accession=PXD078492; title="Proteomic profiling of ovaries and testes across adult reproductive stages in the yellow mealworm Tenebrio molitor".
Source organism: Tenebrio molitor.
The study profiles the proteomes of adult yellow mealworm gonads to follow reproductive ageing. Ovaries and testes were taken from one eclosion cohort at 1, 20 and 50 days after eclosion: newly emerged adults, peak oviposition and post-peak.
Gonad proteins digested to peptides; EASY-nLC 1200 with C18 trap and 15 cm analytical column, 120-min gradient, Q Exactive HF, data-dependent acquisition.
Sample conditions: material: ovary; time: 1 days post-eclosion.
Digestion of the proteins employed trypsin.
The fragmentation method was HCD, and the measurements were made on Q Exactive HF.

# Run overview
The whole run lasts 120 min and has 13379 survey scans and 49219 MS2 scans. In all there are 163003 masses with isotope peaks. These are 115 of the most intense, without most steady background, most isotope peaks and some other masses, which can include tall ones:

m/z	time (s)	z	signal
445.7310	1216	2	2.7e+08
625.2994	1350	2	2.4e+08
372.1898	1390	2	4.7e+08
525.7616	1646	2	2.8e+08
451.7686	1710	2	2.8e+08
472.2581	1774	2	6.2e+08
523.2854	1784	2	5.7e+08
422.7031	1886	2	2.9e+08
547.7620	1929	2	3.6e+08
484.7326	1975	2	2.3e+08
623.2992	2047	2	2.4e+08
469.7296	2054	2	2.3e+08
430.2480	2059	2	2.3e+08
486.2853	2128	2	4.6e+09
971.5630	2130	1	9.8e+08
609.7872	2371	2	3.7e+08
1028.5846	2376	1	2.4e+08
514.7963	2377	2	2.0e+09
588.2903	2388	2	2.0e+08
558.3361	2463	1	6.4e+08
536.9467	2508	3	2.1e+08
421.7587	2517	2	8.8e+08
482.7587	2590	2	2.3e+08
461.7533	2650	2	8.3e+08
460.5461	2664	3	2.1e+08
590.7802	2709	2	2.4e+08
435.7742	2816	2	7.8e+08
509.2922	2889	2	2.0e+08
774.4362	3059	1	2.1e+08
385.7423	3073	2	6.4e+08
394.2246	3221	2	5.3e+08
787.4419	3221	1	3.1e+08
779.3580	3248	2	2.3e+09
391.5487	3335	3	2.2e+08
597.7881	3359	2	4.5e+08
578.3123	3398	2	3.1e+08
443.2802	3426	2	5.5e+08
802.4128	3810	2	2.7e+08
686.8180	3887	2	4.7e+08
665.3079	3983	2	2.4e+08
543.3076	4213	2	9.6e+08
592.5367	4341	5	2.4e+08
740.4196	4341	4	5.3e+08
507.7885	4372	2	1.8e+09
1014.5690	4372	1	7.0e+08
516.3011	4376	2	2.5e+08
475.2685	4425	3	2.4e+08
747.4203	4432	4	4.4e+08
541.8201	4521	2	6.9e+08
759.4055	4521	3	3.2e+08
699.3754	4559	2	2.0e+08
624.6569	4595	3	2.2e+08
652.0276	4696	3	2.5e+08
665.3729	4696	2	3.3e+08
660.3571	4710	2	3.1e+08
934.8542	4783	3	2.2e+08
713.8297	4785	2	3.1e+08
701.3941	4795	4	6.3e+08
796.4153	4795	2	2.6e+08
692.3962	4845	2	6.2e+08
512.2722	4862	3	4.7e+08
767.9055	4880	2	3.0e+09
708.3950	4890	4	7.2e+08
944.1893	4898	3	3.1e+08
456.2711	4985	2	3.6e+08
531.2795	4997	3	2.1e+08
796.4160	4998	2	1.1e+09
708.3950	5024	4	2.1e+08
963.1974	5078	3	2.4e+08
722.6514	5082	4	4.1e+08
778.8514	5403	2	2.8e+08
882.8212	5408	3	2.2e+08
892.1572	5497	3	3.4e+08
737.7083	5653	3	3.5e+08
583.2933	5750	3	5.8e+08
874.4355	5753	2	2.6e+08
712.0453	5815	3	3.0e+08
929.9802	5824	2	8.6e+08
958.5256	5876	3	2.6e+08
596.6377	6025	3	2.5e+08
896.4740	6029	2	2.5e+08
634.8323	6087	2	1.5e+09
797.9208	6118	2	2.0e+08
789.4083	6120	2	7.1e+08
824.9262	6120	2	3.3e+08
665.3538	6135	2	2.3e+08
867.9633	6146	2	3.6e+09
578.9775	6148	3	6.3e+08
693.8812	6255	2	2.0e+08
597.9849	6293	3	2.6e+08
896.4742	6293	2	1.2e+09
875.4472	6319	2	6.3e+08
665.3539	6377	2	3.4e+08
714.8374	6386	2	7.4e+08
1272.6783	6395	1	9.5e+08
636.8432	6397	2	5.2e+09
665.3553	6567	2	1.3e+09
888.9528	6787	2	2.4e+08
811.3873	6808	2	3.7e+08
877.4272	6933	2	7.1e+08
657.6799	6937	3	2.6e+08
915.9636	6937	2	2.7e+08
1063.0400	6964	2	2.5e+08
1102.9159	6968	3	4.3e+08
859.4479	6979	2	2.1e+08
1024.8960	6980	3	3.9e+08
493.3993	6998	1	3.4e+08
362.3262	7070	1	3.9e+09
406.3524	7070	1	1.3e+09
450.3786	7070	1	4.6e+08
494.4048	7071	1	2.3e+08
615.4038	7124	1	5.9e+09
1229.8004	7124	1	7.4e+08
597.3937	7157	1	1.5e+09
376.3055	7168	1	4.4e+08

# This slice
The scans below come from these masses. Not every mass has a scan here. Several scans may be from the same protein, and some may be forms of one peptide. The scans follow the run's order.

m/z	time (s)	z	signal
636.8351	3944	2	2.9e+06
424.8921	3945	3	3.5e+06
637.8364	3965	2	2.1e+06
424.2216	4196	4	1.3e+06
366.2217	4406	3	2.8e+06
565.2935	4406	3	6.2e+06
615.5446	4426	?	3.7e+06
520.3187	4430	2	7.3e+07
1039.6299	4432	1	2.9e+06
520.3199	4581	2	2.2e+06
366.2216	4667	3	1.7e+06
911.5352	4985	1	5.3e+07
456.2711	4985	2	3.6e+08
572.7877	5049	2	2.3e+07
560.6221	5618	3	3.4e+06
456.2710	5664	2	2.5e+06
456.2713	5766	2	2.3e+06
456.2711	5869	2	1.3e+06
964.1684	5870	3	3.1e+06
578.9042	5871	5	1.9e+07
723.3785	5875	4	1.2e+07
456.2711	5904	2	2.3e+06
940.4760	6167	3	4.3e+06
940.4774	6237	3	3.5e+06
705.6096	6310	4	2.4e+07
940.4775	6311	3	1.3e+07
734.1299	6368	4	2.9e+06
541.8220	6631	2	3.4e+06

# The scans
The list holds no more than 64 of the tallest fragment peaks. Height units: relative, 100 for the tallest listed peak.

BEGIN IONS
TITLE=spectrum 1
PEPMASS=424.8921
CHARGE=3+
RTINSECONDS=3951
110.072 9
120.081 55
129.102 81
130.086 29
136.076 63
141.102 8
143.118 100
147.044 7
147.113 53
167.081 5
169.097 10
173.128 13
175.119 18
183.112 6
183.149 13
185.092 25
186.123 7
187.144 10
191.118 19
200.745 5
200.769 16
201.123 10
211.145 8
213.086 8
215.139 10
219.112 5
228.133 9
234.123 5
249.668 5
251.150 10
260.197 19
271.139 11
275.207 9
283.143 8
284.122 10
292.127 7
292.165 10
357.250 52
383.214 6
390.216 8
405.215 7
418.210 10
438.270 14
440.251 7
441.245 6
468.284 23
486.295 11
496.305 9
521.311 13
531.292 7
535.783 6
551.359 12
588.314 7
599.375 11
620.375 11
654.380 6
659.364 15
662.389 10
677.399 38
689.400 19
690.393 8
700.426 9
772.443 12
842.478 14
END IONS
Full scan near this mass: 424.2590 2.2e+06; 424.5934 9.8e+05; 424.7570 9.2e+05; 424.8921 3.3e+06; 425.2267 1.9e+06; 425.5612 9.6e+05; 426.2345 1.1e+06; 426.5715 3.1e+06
Putative peptide: DPAFYQLYKK
P(correct): 0.99
From: Hexamerin 2 (Q95PI7)
Peaks accounted for:
- 129.102: y1-H2O
- 136.076: immonium Y
- 120.081: immonium F
- 147.113: y1
- 130.086: y1-NH3
- 185.092: a2
- 842.478: y6
- 438.270: y3
- 551.359: y4
- 284.122: b3
- 662.389: y5-NH3
- 275.207: y2
- 213.086: b2
- 405.215: YQL internal
Probable second peptide in the scan: IKDLTTLEPLK (3+, m/z 424.26): y2 260.197, y3 357.250, y4 486.295, y5 599.375, y6 700.426

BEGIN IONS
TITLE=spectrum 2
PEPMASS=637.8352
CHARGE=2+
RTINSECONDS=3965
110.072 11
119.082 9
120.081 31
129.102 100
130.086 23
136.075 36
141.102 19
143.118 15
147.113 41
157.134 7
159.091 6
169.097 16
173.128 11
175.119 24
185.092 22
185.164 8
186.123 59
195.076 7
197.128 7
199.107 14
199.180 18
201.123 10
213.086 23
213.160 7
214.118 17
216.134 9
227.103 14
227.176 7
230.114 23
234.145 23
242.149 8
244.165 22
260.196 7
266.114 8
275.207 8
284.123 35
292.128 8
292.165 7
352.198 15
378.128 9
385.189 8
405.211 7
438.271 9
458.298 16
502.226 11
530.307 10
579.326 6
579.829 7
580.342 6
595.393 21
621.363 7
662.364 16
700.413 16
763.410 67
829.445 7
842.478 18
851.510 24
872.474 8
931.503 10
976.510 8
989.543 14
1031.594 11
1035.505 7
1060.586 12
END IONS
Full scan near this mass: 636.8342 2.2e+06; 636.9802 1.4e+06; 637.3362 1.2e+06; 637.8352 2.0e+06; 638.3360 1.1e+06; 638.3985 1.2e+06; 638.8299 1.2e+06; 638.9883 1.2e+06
Putative peptide: DPAFYQLYKK at M+2
P(correct): 0.99
From: Hexamerin 2 (Q95PI7)
Peaks accounted for:
- 129.102: y1-H2O
- 147.113: y1
- 136.075: immonium Y
- 284.123: b3
- 120.081: immonium F
- 130.086: y1-NH3
- 213.086: b2
- 185.092: a2
- 842.478: y6
- 989.543: y7
- 1060.586: y8
- 438.271: y3
- 275.207: y2
- 266.114: b3-H2O
- 579.829: y9++ iso1
- 195.076: b2-H2O
- 405.211: YQL internal
- 579.326: y9++

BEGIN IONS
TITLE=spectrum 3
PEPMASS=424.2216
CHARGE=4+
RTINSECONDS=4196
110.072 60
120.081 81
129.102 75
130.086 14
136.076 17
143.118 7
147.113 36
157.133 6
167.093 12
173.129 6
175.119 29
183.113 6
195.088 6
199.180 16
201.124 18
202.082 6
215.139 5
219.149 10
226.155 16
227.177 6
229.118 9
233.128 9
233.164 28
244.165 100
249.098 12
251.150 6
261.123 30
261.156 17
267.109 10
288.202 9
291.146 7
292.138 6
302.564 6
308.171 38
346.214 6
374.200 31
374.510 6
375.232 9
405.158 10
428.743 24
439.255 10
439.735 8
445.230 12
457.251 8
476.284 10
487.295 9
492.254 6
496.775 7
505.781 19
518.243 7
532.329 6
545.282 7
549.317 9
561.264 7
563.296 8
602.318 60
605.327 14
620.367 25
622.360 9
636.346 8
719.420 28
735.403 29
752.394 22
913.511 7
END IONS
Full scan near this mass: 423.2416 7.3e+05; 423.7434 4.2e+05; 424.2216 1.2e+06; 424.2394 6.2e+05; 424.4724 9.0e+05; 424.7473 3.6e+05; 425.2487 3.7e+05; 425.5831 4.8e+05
Putative peptide: (cam)-LHPSALEHFETSLR
P(correct): 0.40
Other contenders: LH(cam)PSALEHFETSLR 0.30; something else 0.30
The doubt is over which residue is modified.
From: Hexamerin 2 (Q95PI7), if the peptide is right
Peaks accounted for (top candidate):
- 120.081: immonium F
- 110.072: immonium H
- 308.171: b2
- 175.119: y1
- 752.394: y6
- 605.327: y5
- 445.230: y7++
- 476.284: y4
- 288.202: y2
- 375.232: y3
- 563.296: b5
- 545.282: b9++
- 143.118: a1
- 492.254: b4

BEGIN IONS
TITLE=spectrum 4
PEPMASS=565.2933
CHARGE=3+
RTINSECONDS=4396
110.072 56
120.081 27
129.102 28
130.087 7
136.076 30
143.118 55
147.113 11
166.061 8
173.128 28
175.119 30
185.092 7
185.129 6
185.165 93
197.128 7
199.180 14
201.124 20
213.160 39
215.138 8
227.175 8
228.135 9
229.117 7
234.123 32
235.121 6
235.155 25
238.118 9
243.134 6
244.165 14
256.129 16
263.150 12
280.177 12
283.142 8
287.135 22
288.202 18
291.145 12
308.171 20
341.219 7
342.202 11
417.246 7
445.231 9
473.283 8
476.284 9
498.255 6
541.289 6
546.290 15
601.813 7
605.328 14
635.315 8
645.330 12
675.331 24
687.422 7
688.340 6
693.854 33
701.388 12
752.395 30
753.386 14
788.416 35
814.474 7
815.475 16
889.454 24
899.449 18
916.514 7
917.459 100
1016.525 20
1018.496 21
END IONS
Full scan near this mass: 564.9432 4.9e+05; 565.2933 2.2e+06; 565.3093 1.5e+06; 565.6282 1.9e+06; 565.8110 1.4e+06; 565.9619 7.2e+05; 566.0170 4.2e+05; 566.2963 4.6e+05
Putative peptide: LH(cam)PSALEHFETSLR
P(correct): 0.45
Other contenders: (cam)-LHPSALEHFETSLR 0.30; something else 0.25
The doubt is over which residue is modified.
From: Hexamerin 2 (Q95PI7), if the peptide is right
Peaks accounted for (top candidate):
- 110.072: immonium H
- 693.854: y12++
- 175.119: y1
- 752.395: y6
- 120.081: immonium F
- 889.454: y7
- 1018.496: y8
- 308.171: b2
- 288.202: y2
- 256.129: PSA internal
- 605.328: y5
- 280.177: a2
- 645.330: y11++
- 445.231: y7++
- 238.118: PSA-H2O internal
- 476.284: y4
- 635.315: PSALEH internal
- 601.813: y10++
- 498.255: PSALE internal

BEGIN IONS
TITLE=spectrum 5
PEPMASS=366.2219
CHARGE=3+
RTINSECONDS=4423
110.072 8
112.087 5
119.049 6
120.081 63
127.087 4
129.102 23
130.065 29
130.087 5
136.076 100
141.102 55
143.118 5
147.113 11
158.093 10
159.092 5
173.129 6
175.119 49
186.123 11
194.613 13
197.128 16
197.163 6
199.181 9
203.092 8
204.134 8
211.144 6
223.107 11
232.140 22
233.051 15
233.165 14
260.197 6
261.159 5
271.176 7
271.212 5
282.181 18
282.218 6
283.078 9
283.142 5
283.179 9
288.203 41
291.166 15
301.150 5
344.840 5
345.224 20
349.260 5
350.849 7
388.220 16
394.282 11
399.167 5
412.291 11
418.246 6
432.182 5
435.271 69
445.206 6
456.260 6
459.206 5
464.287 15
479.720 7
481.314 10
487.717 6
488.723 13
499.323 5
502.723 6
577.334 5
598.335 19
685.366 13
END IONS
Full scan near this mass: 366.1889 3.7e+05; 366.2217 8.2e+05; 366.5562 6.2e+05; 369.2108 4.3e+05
Putative peptide: (cam)-KLLSYFIR
P(correct): 0.80
Other contenders: something else 0.20
From: Hexamerin 2 (Q95PI7), if the peptide is right
Peaks accounted for:
- 136.076: immonium Y
- 435.271: y3
- 120.081: immonium F
- 141.102: b2-H2O++
- 175.119: y1
- 288.203: y2
- 598.335: y4
- 282.181: b2-NH3
- 233.165: FI-CO internal
- 685.366: y5
- 412.291: b3
- 394.282: b3-H2O
- 186.123: b1
- 481.314: b4-H2O
- 158.093: y1-NH3
- 271.176: y2-NH3
- 418.246: y3-NH3
- 499.323: b4
- 271.212: a2
- 261.159: FI internal
- 112.087: immonium R-NH3

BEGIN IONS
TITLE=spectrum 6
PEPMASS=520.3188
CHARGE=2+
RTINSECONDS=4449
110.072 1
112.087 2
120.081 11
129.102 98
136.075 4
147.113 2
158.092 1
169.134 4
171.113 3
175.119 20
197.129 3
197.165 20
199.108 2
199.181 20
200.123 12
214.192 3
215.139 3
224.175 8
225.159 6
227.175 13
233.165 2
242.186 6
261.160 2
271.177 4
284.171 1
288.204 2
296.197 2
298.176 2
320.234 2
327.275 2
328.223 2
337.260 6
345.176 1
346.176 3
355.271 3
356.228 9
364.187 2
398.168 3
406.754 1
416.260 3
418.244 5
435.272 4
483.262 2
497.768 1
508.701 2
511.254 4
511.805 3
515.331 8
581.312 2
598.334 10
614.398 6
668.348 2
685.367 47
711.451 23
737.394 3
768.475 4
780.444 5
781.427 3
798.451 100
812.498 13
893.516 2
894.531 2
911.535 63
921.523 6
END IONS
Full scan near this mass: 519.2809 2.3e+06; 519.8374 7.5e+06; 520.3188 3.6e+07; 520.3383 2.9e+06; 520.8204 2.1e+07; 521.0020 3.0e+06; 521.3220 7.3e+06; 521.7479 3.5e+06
Putative peptide: KLLSYFIR
P(correct): 0.99
From: Hexamerin 2 (Q95PI7)
Peaks accounted for:
- 798.451: y6
- 911.535: y7
- 685.367: y5
- 199.181: LL-CO internal
- 175.119: y1
- 227.175: LL internal
- 120.081: immonium F
- 598.334: y4
- 224.175: b2-H2O
- 225.159: b2-NH3
- 242.186: b2
- 337.260: b3-H2O
- 418.244: y3-NH3
- 780.444: y6-H2O
- 136.075: immonium Y
- 435.272: y3
- 271.177: y2-NH3
- 511.254: LSYF internal
- 355.271: b3
- 781.427: y6-NH3
- 511.805: precursor-NH3++
- 214.192: a2
- 398.168: SYF internal
- 346.176: LSY-H2O internal
- 364.187: LSY internal
- 261.160: FI internal
- 233.165: FI-CO internal
- 327.275: a3
- 581.312: y4-NH3
- 288.204: y2
- 893.516: y7-H2O
- 112.087: immonium R-NH3
- 158.092: y1-NH3

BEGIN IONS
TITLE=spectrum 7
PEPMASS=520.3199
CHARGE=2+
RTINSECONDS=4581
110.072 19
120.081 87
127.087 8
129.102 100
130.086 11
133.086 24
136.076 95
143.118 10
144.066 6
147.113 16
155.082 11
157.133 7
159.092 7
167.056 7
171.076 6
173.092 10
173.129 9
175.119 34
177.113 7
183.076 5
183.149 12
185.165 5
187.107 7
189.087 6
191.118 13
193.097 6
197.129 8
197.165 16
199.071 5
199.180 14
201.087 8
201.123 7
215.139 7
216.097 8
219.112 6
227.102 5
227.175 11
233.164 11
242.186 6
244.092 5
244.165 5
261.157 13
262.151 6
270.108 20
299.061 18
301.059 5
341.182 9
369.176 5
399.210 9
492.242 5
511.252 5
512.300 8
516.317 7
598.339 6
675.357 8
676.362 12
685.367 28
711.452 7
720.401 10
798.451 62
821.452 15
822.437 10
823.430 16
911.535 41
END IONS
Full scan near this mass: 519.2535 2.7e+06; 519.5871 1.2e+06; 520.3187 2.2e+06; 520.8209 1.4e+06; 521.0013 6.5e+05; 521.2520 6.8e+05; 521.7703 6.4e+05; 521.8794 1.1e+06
The same precursor as scan 6, but 2 min later. Recurring here: scan 6's b2, y1, y4, y5, y6 and y7.
Putative peptide: KLLSYFIR
P(correct): 0.99
From: Hexamerin 2 (Q95PI7)
Peaks accounted for:
- 136.076: immonium Y
- 120.081: immonium F
- 798.451: y6
- 911.535: y7
- 175.119: y1
- 685.367: y5
- 598.339: y4
- 242.186: b2
- 511.252: LSYF internal

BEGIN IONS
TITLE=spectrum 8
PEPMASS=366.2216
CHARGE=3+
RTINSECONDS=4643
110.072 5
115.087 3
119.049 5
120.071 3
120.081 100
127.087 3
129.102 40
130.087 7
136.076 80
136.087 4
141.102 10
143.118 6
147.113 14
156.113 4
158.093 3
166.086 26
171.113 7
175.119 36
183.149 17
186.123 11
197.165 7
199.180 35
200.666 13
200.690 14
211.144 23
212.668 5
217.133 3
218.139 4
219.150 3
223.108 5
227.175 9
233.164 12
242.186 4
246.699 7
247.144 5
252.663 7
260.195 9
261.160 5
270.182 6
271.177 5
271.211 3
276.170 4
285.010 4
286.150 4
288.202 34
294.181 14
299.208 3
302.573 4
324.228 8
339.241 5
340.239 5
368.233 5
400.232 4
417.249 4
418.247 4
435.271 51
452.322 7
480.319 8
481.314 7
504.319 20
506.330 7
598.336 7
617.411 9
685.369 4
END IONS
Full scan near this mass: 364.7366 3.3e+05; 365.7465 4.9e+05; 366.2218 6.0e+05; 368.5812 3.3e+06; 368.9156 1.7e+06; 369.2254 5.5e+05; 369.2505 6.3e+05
Putative peptide: (cam)-KLLSYFIR
P(correct): 0.25
Other contenders: K(cam)LLSYFIR 0.05; something else 0.70
The doubt is over which residue is modified.
From: Hexamerin 2 (Q95PI7), if the peptide is right
Peaks accounted for (top candidate):
- 120.081: immonium F
- 136.076: immonium Y
- 435.271: y3
- 175.119: y1
- 199.180: LL-CO internal
- 288.202: y2
- 233.164: FI-CO internal
- 186.123: b1
- 141.102: b2-H2O++
- 227.175: LL internal
- 598.336: y4
- 481.314: b4-H2O
- 261.160: FI internal
- 271.177: y2-NH3
- 685.369: y5
- 218.139: y3++
- 418.247: y3-NH3
- 271.211: a2
- 158.093: y1-NH3
- 299.208: b2

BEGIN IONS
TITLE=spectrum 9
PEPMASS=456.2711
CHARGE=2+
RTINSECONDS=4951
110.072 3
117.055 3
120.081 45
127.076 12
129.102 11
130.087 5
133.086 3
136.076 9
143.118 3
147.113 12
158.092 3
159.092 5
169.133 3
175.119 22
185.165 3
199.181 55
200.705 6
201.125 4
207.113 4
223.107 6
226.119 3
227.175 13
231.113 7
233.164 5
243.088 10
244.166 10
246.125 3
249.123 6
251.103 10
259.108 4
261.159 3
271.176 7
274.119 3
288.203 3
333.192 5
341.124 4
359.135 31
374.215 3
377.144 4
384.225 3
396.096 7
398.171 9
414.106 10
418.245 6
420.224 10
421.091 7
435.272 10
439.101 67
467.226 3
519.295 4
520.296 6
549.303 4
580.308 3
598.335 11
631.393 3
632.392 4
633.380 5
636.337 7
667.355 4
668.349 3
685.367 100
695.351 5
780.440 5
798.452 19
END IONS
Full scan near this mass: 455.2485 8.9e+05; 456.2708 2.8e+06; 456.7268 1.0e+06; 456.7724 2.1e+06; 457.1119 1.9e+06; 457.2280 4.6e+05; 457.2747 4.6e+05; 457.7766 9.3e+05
Against scan 6, the neutral mass is about 128.10 Da lighter. Shared peaks include scan 6's y1, y2, y3, y4, y5 and y6. Moved by the same mass: scan 6's b3 to 227.175 (b2 here).
Putative peptide: LLSYFIR
P(correct): 0.98
From: Hexamerin 2 (Q95PI7)
Peaks accounted for:
- 685.367: y5
- 199.181: a2
- 120.081: immonium F
- 175.119: y1
- 798.452: y6
- 227.175: b2
- 598.335: y4
- 435.272: y3
- 251.103: SY internal
- 136.076: immonium Y
- 398.171: SYF internal
- 271.176: y2-NH3
- 223.107: SY-CO internal
- 418.245: y3-NH3
- 780.440: y6-H2O
- 233.164: FI-CO internal
- 201.125: LS internal
- 667.355: y5-H2O
- 288.203: y2
- 158.092: y1-NH3
- 261.159: FI internal

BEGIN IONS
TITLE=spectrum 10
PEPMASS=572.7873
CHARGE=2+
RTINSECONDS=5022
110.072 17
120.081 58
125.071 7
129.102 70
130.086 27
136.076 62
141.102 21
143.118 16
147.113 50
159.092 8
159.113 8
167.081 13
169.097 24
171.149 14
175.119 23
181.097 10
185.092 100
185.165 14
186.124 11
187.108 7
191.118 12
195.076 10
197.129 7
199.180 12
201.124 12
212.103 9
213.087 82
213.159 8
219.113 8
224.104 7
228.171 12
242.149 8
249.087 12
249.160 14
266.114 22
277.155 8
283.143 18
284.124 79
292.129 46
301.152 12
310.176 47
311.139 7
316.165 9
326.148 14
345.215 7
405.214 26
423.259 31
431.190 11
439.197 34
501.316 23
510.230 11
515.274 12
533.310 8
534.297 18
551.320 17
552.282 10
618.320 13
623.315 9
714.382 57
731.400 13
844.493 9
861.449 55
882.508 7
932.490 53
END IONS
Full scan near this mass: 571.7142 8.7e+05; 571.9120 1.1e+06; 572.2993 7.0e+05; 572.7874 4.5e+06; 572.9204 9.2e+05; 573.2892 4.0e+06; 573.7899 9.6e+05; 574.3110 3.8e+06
Against scan 1, this peptide measures about 128.09 Da lighter. The peaks in common include scan 1's b2, b3 and y1. Moved by the same mass: scan 1's y3 to 310.176 (y2 here), y4 to 423.259 (y3 here), y6 to 714.382 (y5 here).
Putative peptide: DPAFYQLYK
P(correct): 0.99
From: Hexamerin 2 (Q95PI7)
Peaks accounted for:
- 185.092: a2
- 213.087: b2
- 284.124: b3
- 129.102: y1-H2O
- 136.076: immonium Y
- 120.081: immonium F
- 714.382: y5
- 861.449: y6
- 932.490: y7
- 147.113: y1
- 310.176: y2
- 292.129: YQ internal
- 439.197: FYQ internal
- 423.259: y3
- 130.086: y1-NH3
- 405.214: YQL internal
- 169.097: PA internal
- 266.114: b3-H2O
- 141.102: PA-CO internal
- 534.297: y4-NH3
- 283.143: FY-CO internal
- 551.320: y4
- 249.160: LY-CO internal
- 191.118: AF-CO internal
- 515.274: y8++
- 431.190: b4
- 552.282: FYQL internal
- 195.076: b2-H2O
- 316.165: PAF internal
- 219.113: AF internal
- 533.310: y4-H2O
- 242.149: QL internal
- 277.155: LY internal
- 311.139: FY internal

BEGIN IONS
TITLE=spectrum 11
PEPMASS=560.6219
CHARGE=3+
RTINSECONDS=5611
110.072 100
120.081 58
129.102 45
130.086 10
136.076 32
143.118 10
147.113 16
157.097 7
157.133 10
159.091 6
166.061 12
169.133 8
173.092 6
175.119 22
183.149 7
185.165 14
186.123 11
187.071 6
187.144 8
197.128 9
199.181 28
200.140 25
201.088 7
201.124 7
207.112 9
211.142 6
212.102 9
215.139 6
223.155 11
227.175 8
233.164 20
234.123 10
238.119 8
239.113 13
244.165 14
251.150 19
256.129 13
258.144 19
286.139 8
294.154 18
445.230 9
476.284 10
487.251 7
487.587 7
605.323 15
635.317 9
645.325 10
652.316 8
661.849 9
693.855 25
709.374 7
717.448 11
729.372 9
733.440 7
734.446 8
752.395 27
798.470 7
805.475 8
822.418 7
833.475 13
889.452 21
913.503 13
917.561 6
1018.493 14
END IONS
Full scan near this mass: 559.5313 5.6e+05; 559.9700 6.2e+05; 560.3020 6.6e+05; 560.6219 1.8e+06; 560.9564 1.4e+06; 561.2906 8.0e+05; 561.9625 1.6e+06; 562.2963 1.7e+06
Putative peptide: (carb)-LHPSALEHFETSLR
P(correct): 0.85
Other contenders: something else 0.15
From: Hexamerin 2 (Q95PI7)
Peaks accounted for:
- 110.072: immonium H
- 120.081: immonium F
- 129.102: a1
- 752.395: y6
- 693.855: y12++
- 175.119: y1
- 889.452: y7
- 294.154: b2
- 605.323: y5
- 1018.493: y8
- 256.129: PSA internal
- 476.284: y4
- 645.325: y11++
- 445.230: y7++
- 635.317: PSALEH internal
- 238.119: PSA-H2O internal
- 157.097: b1
- 201.124: SL internal

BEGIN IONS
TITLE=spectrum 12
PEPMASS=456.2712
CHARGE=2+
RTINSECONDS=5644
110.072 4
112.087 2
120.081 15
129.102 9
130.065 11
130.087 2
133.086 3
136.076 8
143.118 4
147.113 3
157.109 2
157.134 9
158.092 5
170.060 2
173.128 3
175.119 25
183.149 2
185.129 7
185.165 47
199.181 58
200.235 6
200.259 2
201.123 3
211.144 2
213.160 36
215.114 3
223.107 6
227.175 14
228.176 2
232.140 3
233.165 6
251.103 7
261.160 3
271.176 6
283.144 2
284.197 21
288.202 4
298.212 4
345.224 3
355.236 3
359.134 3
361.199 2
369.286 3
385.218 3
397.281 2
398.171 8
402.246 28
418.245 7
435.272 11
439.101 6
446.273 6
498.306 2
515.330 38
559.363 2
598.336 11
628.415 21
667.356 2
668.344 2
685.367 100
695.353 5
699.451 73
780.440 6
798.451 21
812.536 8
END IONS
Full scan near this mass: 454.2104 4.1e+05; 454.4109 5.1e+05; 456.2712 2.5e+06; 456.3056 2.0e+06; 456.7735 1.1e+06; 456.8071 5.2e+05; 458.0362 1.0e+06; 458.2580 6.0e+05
The same precursor as scan 9, but 12 min later. Recurring here: scan 9's b2, y1, y2, y3, y4, y5 and y6.
Putative peptide: LLSYFIR
P(correct): 0.98
From: Hexamerin 2 (Q95PI7)
Peaks accounted for:
- 685.367: y5
- 199.181: a2
- 175.119: y1
- 798.451: y6
- 120.081: immonium F
- 227.175: b2
- 598.336: y4
- 435.272: y3
- 398.171: SYF internal
- 136.076: immonium Y
- 251.103: SY internal
- 418.245: y3-NH3
- 271.176: y2-NH3
- 233.165: FI-CO internal
- 223.107: SY-CO internal
- 780.440: y6-H2O
- 158.092: y1-NH3
- 288.202: y2
- 201.123: LS internal
- 173.128: LS-CO internal
- 261.160: FI internal
- 668.344: y5-NH3
- 667.356: y5-H2O
- 112.087: immonium R-NH3
- 157.109: y1-H2O
Probable second peptide in the scan: VLAILGLGR (2+, m/z 456.31): b2 213.160, y2 232.140, b3 284.197, y3 345.224, b4 397.281, y4 402.246, y5 515.330, y6 628.415, y7 699.451, y8 812.536

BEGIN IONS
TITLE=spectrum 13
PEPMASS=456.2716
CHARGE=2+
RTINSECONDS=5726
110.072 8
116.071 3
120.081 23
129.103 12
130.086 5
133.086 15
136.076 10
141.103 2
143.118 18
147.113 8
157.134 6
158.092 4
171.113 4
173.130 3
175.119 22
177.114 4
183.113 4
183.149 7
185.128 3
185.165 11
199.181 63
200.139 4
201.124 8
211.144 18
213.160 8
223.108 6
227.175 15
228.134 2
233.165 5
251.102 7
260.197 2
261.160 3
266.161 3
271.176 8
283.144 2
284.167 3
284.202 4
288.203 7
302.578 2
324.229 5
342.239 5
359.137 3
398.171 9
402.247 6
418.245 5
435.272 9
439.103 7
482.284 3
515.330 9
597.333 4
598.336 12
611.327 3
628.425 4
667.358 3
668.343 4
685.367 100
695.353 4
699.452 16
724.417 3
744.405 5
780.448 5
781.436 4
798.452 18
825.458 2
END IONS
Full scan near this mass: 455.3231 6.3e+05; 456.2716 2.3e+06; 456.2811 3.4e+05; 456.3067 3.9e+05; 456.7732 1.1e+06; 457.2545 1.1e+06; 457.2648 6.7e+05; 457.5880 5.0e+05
Same precursor as scan 12. Recurring here: that scan's b2, y1, y2, y3, y4, y5 and y6.
Putative peptide: LLSYFIR
P(correct): 0.98
From: Hexamerin 2 (Q95PI7)
Peaks accounted for:
- 685.367: y5
- 199.181: a2
- 120.081: immonium F
- 175.119: y1
- 798.452: y6
- 227.175: b2
- 598.336: y4
- 136.076: immonium Y
- 435.272: y3
- 398.171: SYF internal
- 201.124: LS internal
- 271.176: y2-NH3
- 288.203: y2
- 251.102: SY internal
- 223.108: SY-CO internal
- 418.245: y3-NH3
- 233.165: FI-CO internal
- 780.448: y6-H2O
- 183.113: LS-H2O internal
- 668.343: y5-NH3
- 158.092: y1-NH3
- 261.160: FI internal
- 173.130: LS-CO internal
- 667.358: y5-H2O

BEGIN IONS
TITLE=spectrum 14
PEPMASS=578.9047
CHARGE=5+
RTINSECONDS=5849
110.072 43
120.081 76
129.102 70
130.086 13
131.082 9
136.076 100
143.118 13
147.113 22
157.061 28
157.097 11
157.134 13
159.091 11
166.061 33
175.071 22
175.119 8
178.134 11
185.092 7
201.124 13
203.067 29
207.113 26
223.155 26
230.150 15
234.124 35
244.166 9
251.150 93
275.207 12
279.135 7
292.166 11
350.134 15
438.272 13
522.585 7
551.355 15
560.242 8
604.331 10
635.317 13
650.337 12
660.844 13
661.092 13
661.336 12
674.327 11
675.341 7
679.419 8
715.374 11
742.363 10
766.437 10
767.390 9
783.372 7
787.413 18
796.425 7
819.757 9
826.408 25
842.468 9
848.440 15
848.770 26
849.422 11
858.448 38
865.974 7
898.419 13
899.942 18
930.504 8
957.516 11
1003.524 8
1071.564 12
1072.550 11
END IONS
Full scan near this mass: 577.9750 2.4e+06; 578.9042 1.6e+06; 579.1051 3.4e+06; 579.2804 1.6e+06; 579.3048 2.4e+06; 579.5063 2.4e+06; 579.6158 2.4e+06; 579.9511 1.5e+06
Relative to scan 1, the neutral mass is about 1617.83 Da heavier. Recurring here: scan 1's y1, y2, y3, y4 and y6.
Putative peptide: LHPSALEHFETSLRDPAFYQLYKK
P(correct): 0.90
From: Hexamerin 2 (Q95PI7)
Peaks accounted for:
- 136.076: immonium Y
- 251.150: b2
- 120.081: immonium F
- 129.102: y1-H2O
- 110.072: immonium H
- 223.155: a2
- 848.770: y21+++ iso1
- 147.113: y1
- 848.440: y21+++
- 551.355: y4
- 130.086: y1-NH3
- 438.272: y3
- 635.317: PSALEH internal
- 275.207: y2
- 842.468: y6
- 679.419: y5
- 1003.524: y16++

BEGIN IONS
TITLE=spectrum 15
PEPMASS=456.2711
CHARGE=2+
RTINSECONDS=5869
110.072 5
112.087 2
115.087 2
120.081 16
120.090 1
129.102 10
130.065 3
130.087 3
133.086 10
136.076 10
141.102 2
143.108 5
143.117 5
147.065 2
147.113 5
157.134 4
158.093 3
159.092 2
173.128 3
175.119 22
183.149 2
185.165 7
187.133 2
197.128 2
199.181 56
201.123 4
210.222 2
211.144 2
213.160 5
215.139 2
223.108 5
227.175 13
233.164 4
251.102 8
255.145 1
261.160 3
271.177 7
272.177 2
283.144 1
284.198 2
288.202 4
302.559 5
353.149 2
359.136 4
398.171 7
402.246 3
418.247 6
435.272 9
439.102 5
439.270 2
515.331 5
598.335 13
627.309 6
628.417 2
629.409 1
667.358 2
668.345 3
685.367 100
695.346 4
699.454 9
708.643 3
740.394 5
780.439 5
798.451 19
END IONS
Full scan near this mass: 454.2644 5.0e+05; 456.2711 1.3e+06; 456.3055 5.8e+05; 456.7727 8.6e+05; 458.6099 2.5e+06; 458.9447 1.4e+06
Same precursor as scan 9, but 15 min later. The peaks in common include that scan's b2, y1, y2, y3, y4, y5 and y6.
Putative peptide: LLSYFIR
P(correct): 0.98
From: Hexamerin 2 (Q95PI7)
Peaks accounted for:
- 685.367: y5
- 199.181: a2
- 175.119: y1
- 798.451: y6
- 120.081: immonium F
- 227.175: b2
- 598.335: y4
- 136.076: immonium Y
- 435.272: y3
- 251.102: SY internal
- 271.177: y2-NH3
- 398.171: SYF internal
- 418.247: y3-NH3
- 223.108: SY-CO internal
- 780.439: y6-H2O
- 288.202: y2
- 201.123: LS internal
- 233.164: FI-CO internal
- 173.128: LS-CO internal
- 261.160: FI internal
- 158.093: y1-NH3
- 668.345: y5-NH3
- 667.358: y5-H2O
- 112.087: immonium R-NH3

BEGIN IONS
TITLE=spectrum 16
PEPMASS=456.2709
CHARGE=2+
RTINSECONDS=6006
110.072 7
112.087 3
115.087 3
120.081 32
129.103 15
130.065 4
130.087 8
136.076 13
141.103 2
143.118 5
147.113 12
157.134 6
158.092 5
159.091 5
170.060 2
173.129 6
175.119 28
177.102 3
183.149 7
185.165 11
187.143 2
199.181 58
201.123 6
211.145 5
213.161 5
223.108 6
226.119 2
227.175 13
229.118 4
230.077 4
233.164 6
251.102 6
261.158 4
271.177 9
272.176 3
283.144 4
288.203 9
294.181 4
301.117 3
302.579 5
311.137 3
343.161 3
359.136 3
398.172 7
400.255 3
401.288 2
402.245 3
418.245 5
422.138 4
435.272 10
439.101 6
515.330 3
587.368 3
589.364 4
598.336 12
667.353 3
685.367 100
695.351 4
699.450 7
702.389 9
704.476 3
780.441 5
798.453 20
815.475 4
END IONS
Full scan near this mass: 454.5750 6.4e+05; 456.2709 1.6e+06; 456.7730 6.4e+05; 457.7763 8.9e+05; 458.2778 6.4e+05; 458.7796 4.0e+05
Same precursor as scan 9, but 18 min later. Shared peaks include scan 9's b2, y1, y2, y3, y4, y5 and y6.
Putative peptide: LLSYFIR
P(correct): 0.98
From: Hexamerin 2 (Q95PI7)
Peaks accounted for:
- 685.367: y5
- 199.181: a2
- 120.081: immonium F
- 175.119: y1
- 798.453: y6
- 136.076: immonium Y
- 227.175: b2
- 598.336: y4
- 435.272: y3
- 288.203: y2
- 271.177: y2-NH3
- 398.172: SYF internal
- 223.108: SY-CO internal
- 173.129: LS-CO internal
- 201.123: LS internal
- 233.164: FI-CO internal
- 251.102: SY internal
- 418.245: y3-NH3
- 158.092: y1-NH3
- 780.441: y6-H2O
- 283.144: YF-CO internal
- 261.158: FI internal
- 311.137: YF internal
- 667.353: y5-H2O
- 112.087: immonium R-NH3

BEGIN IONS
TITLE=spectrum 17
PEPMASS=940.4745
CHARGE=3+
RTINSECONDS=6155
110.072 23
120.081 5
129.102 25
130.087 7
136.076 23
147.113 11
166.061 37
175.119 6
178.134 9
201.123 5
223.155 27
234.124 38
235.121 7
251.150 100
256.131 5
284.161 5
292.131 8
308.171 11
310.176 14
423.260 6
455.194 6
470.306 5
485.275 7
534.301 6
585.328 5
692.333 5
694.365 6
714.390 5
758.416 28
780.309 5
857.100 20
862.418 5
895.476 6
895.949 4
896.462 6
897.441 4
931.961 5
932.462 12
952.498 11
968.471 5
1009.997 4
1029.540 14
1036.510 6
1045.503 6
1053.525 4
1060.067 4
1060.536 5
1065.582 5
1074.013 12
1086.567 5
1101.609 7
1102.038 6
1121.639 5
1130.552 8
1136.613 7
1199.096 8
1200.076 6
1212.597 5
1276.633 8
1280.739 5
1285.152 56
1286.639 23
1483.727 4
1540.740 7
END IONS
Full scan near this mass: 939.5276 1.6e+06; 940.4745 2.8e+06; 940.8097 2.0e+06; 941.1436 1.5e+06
Putative peptide: LHPSALEH(cam)FETSLRDPAFYQLYK
P(correct): 0.20
Other contenders: LHPSALEHFE(cam)TSLRDPAFYQLYK 0.10; LHPSALEHFETSLRD(cam)PAFYQLYK 0.10; something else 0.60
The doubt is over which residue is modified.
From: Hexamerin 2 (Q95PI7), if the peptide is right
Peaks accounted for (top candidate):
- 251.150: b2
- 1285.152: y21++
- 223.155: a2
- 129.102: y1-H2O
- 110.072: immonium H
- 136.076: immonium Y
- 857.100: y21+++
- 1029.540: y8
- 310.176: y2
- 147.113: y1
- 1276.633: y21-NH3++
- 1199.096: b20++
- 292.131: YQ internal
- 235.121: HP internal
- 130.087: y1-NH3
- 423.260: y3
- 1036.510: y16++
- 256.131: PSA internal
- 714.390: y5
- 120.081: immonium F
- 201.123: SL internal
- 692.333: PSALEH(cam) internal
- 1053.525: b18++
- 895.949: b15++

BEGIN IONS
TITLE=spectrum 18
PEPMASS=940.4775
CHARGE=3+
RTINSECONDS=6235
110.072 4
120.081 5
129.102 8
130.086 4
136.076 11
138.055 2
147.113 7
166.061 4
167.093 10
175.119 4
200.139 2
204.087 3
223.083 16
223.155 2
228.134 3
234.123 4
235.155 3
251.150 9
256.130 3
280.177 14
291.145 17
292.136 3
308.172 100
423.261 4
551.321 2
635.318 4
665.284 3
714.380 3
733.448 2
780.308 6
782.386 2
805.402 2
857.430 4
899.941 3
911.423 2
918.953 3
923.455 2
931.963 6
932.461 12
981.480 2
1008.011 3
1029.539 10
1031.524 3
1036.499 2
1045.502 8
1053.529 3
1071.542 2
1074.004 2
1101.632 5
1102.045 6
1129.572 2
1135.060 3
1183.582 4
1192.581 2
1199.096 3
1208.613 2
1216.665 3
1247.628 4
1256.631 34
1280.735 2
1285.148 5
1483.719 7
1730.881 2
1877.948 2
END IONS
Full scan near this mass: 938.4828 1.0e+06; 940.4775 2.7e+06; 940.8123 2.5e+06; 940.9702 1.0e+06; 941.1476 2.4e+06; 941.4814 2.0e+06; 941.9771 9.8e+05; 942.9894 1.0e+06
Putative peptide: LH(cam)PSALEHFETSLRDPAFYQLYK
P(correct): 0.30
Other contenders: (cam)-LHPSALEHFETSLRDPAFYQLYK 0.10; something else 0.60
The doubt is over which residue is modified.
From: Hexamerin 2 (Q95PI7), if the peptide is right
Peaks accounted for (top candidate):
- 308.172: b2
- 1256.631: y21++
- 280.177: a2
- 136.076: immonium Y
- 1029.539: y8
- 129.102: y1-H2O
- 147.113: y1
- 120.081: immonium F
- 635.318: PSALEH internal
- 423.261: y3
- 1247.628: y21-H2O++
- 110.072: immonium H
- 857.430: y14-NH3++
- 130.086: y1-NH3
- 1199.096: b20++
- 714.380: y5
- 1008.011: y16++
- 1135.060: b19++
- 1053.529: b18++
- 256.130: PSA internal
- 551.321: y4
- 1071.542: b9-H2O
- 1730.881: y14
- 1877.948: y15

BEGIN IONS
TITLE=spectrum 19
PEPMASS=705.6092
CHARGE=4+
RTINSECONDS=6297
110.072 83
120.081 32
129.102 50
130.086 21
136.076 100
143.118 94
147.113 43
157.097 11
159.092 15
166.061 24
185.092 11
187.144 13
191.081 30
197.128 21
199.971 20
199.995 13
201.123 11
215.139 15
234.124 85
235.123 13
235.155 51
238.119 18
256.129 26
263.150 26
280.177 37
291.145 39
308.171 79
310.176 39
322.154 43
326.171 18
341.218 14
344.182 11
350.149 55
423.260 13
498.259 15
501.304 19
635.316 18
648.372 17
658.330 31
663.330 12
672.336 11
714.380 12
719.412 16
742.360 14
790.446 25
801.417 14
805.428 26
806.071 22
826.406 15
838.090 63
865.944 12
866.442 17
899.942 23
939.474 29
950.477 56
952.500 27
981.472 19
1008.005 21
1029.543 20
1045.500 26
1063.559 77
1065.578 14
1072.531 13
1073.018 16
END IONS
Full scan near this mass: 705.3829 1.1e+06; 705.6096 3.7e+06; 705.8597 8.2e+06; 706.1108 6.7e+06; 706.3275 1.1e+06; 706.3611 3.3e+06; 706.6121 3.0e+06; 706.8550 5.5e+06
Relative to scan 10, the neutral mass is about 1674.85 Da heavier. Recurring here: that scan's y1, y2, y3 and y5.
Putative peptide: LH(cam)PSALEHFETSLRDPAFYQLYK
P(correct): 0.60
Other contenders: (cam)-LHPSALEHFETSLRDPAFYQLYK 0.10; something else 0.30
The doubt is over which residue is modified.
From: Hexamerin 2 (Q95PI7), if the peptide is right
Peaks accounted for (top candidate):
- 136.076: immonium Y
- 110.072: immonium H
- 308.171: b2
- 838.090: y21+++
- 129.102: y1-H2O
- 147.113: y1
- 310.176: y2
- 280.177: a2
- 120.081: immonium F
- 939.474: y15++
- 256.129: PSA internal
- 805.428: b7
- 1008.005: y16++
- 130.086: y1-NH3
- 1029.543: y8
- 238.119: PSA-H2O internal
- 635.316: PSALEH internal
- 866.442: y14++ iso1
- 498.259: PSALE internal
- 801.417: y13++
- 423.260: y3
- 1072.531: y17++
- 865.944: y14++
- 714.380: y5
- 672.336: y16+++

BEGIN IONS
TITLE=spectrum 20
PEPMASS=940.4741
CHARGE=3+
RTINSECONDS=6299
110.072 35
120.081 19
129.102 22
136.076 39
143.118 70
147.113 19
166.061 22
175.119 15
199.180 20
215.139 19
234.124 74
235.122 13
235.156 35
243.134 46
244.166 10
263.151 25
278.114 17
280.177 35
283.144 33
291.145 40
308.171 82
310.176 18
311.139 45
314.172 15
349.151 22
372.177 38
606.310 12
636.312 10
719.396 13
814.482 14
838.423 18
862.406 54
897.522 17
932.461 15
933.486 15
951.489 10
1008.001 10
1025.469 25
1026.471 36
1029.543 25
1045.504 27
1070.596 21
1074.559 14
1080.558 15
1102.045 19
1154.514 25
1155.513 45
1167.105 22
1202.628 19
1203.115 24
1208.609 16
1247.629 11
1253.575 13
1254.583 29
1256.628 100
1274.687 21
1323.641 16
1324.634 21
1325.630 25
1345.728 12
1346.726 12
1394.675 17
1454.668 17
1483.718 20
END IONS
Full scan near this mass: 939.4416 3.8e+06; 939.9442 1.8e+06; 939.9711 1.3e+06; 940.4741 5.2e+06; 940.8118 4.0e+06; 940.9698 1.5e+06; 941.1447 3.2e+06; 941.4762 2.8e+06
Putative peptide: LH(cam)PSALEHFETSLRDPAFYQLYK
P(correct): 0.30
Other contenders: (cam)-LHPSALEHFETSLRDPAFYQLYK 0.05; something else 0.65
The doubt is over which residue is modified.
From: Hexamerin 2 (Q95PI7), if the peptide is right
Peaks accounted for (top candidate):
- 1256.628: y21++
- 308.171: b2
- 136.076: immonium Y
- 280.177: a2
- 110.072: immonium H
- 1029.543: y8
- 129.102: y1-H2O
- 147.113: y1
- 120.081: immonium F
- 838.423: b14++
- 310.176: y2
- 314.172: ALE internal
- 1247.629: y21-H2O++
- 1008.001: y16++

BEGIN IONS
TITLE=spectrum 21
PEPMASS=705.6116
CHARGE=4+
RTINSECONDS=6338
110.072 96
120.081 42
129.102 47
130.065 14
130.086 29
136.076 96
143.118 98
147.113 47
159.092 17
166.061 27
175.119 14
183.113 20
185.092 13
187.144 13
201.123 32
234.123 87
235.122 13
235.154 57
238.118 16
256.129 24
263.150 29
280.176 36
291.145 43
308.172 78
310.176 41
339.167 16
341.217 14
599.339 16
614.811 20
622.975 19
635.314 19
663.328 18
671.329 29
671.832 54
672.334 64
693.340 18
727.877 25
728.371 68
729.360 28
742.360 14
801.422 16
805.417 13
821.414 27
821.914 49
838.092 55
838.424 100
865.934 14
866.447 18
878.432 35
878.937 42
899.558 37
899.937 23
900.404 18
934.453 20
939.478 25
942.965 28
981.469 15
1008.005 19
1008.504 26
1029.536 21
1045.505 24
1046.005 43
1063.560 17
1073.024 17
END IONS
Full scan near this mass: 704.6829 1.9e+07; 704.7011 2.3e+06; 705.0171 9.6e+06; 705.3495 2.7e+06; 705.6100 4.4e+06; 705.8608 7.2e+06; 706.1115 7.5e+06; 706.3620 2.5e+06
Putative peptide: LH(cam)PSALEHFETSLRDPAFYQLYK
P(correct): 0.30
Other contenders: (cam)-LHPSALEHFETSLRDPAFYQLYK 0.05; something else 0.65
The doubt is over which residue is modified.
From: Hexamerin 2 (Q95PI7), if the peptide is right
Peaks accounted for (top candidate):
- 838.424: b14++
- 110.072: immonium H
- 136.076: immonium Y
- 308.172: b2
- 672.334: y16+++
- 838.092: y21+++
- 147.113: y1
- 129.102: y1-H2O
- 120.081: immonium F
- 310.176: y2
- 280.176: a2
- 130.086: y1-NH3
- 1008.504: y16++ iso1
- 939.478: y15++
- 256.129: PSA internal
- 1029.536: y8
- 635.314: PSALEH internal
- 1008.005: y16++
- 801.422: y13++
- 238.118: PSA-H2O internal
- 865.934: y14++
- 805.417: b7

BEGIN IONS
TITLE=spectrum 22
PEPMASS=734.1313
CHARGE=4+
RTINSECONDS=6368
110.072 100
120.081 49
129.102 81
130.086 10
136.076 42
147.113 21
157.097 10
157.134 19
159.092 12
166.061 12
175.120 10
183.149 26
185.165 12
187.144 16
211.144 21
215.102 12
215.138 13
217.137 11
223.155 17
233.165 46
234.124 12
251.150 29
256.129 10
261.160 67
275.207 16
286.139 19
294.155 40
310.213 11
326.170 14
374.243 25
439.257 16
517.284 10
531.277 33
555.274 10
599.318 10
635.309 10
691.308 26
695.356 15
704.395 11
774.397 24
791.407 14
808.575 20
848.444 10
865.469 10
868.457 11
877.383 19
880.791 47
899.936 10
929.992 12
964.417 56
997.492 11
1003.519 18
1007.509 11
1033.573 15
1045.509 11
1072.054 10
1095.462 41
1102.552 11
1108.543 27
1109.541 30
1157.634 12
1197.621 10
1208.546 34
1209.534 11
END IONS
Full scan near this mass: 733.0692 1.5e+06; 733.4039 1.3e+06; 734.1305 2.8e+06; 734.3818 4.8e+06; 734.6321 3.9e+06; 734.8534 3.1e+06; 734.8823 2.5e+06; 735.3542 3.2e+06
Putative peptide: (carb)-LHPSALEHFETSLRDPAFYQLYKK
P(correct): 0.25
Other contenders: something else 0.75
From: Hexamerin 2 (Q95PI7), if the peptide is right
Peaks accounted for:
- 110.072: immonium H
- 129.102: a1
- 120.081: immonium F
- 880.791: y22+++
- 136.076: immonium Y
- 294.155: b2
- 531.277: b5-H2O
- 147.113: y1
- 1003.519: y16++
- 275.207: y2
- 791.407: b7
- 929.992: y15++
- 1157.634: y9
- 848.444: y21+++
- 130.086: y1-NH3
- 1072.054: y17++
- 865.469: y14++
- 256.129: PSA internal
- 157.097: b1

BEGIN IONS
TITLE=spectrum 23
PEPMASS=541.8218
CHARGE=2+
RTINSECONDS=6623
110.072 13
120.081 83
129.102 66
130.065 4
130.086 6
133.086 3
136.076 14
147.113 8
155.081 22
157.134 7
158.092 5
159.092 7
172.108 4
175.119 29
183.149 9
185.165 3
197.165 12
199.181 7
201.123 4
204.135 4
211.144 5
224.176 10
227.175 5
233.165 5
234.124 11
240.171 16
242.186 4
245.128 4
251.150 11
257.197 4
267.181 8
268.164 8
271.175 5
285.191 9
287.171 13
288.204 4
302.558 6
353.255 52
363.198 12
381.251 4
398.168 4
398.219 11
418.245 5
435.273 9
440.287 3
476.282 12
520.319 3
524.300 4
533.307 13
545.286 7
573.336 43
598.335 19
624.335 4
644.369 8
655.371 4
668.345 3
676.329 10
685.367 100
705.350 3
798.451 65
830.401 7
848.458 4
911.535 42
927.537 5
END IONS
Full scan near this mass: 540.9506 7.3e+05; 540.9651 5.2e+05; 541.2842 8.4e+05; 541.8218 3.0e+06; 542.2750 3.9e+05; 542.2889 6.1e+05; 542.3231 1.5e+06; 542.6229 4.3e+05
Compared with scan 7, the neutral mass is about 43.00 Da heavier. The peaks in common include scan 7's y1, y4, y5, y6 and y7. Moved by the same mass: scan 7's b2 to 285.191.
Putative peptide: (carb)-KLLSYFIR
P(correct): 0.90
From: Hexamerin 2 (Q95PI7)
Peaks accounted for:
- 685.367: y5
- 120.081: immonium F
- 798.451: y6
- 911.535: y7
- 175.119: y1
- 598.335: y4
- 136.076: immonium Y
- 533.307: precursor-NH3++
- 398.219: b6++
- 435.273: y3
- 285.191: b2
- 267.181: b2-H2O
- 268.164: b2-NH3
- 199.181: LL-CO internal
- 271.175: y2-NH3
- 158.092: y1-NH3
- 418.245: y3-NH3
- 227.175: LL internal
- 381.251: b3-NH3
- 172.108: b1
- 201.123: LS internal
- 288.204: y2
- 398.168: SYF internal
- 257.197: a2
- 668.345: y5-NH3

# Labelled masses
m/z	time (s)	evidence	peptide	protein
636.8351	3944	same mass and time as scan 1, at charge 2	DPAFYQLYKK	Hexamerin 2 (Q95PI7)
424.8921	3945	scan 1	DPAFYQLYKK	Hexamerin 2 (Q95PI7)
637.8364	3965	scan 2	DPAFYQLYKK at M+2	Hexamerin 2 (Q95PI7)
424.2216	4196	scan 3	(cam)-LHPSALEHFETSLR (only a guess)	Hexamerin 2 (Q95PI7), if the peptide is right
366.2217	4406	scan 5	(cam)-KLLSYFIR (uncertain)	Hexamerin 2 (Q95PI7), if the peptide is right
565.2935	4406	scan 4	LH(cam)PSALEHFETSLR (only a guess)	Hexamerin 2 (Q95PI7), if the peptide is right
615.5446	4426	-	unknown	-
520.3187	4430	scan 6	KLLSYFIR	Hexamerin 2 (Q95PI7)
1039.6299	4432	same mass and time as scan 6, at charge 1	KLLSYFIR	Hexamerin 2 (Q95PI7)
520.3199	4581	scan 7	KLLSYFIR	Hexamerin 2 (Q95PI7)
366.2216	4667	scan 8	(cam)-KLLSYFIR (only a guess)	Hexamerin 2 (Q95PI7), if the peptide is right
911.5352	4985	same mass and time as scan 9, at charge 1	LLSYFIR	Hexamerin 2 (Q95PI7)
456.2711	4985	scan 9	LLSYFIR	Hexamerin 2 (Q95PI7)
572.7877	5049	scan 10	DPAFYQLYK	Hexamerin 2 (Q95PI7)
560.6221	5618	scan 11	(carb)-LHPSALEHFETSLR	Hexamerin 2 (Q95PI7)
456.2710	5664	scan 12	LLSYFIR	Hexamerin 2 (Q95PI7)
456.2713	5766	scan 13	LLSYFIR	Hexamerin 2 (Q95PI7)
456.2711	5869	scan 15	LLSYFIR	Hexamerin 2 (Q95PI7)
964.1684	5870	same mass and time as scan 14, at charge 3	LHPSALEHFETSLRDPAFYQLYKK	Hexamerin 2 (Q95PI7)
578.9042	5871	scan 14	LHPSALEHFETSLRDPAFYQLYKK	Hexamerin 2 (Q95PI7)
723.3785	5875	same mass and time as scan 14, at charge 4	LHPSALEHFETSLRDPAFYQLYKK	Hexamerin 2 (Q95PI7)
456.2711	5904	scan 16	LLSYFIR	Hexamerin 2 (Q95PI7)
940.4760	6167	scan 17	LHPSALEH(cam)FETSLRDPAFYQLYK (only a guess)	Hexamerin 2 (Q95PI7), if the peptide is right
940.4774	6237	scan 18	LH(cam)PSALEHFETSLRDPAFYQLYK (only a guess)	Hexamerin 2 (Q95PI7), if the peptide is right
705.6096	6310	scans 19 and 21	LH(cam)PSALEHFETSLRDPAFYQLYK (uncertain)	Hexamerin 2 (Q95PI7), if the peptide is right
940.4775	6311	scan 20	LH(cam)PSALEHFETSLRDPAFYQLYK (only a guess)	Hexamerin 2 (Q95PI7), if the peptide is right
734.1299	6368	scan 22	(carb)-LHPSALEHFETSLRDPAFYQLYKK (only a guess)	Hexamerin 2 (Q95PI7), if the peptide is right
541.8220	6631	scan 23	(carb)-KLLSYFIR	Hexamerin 2 (Q95PI7)

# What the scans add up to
- Scans 1, 2, 6, 7, 9, 10, 11, 12, 13, 14, 15, 16 and 23: 6 peptides of Hexamerin 2 (Q95PI7). These scans cover residues 402-432 of its 702 residues. Scans 3, 4, 5, 8, 17, 18, 19, 20, 21 and 22 may belong here too.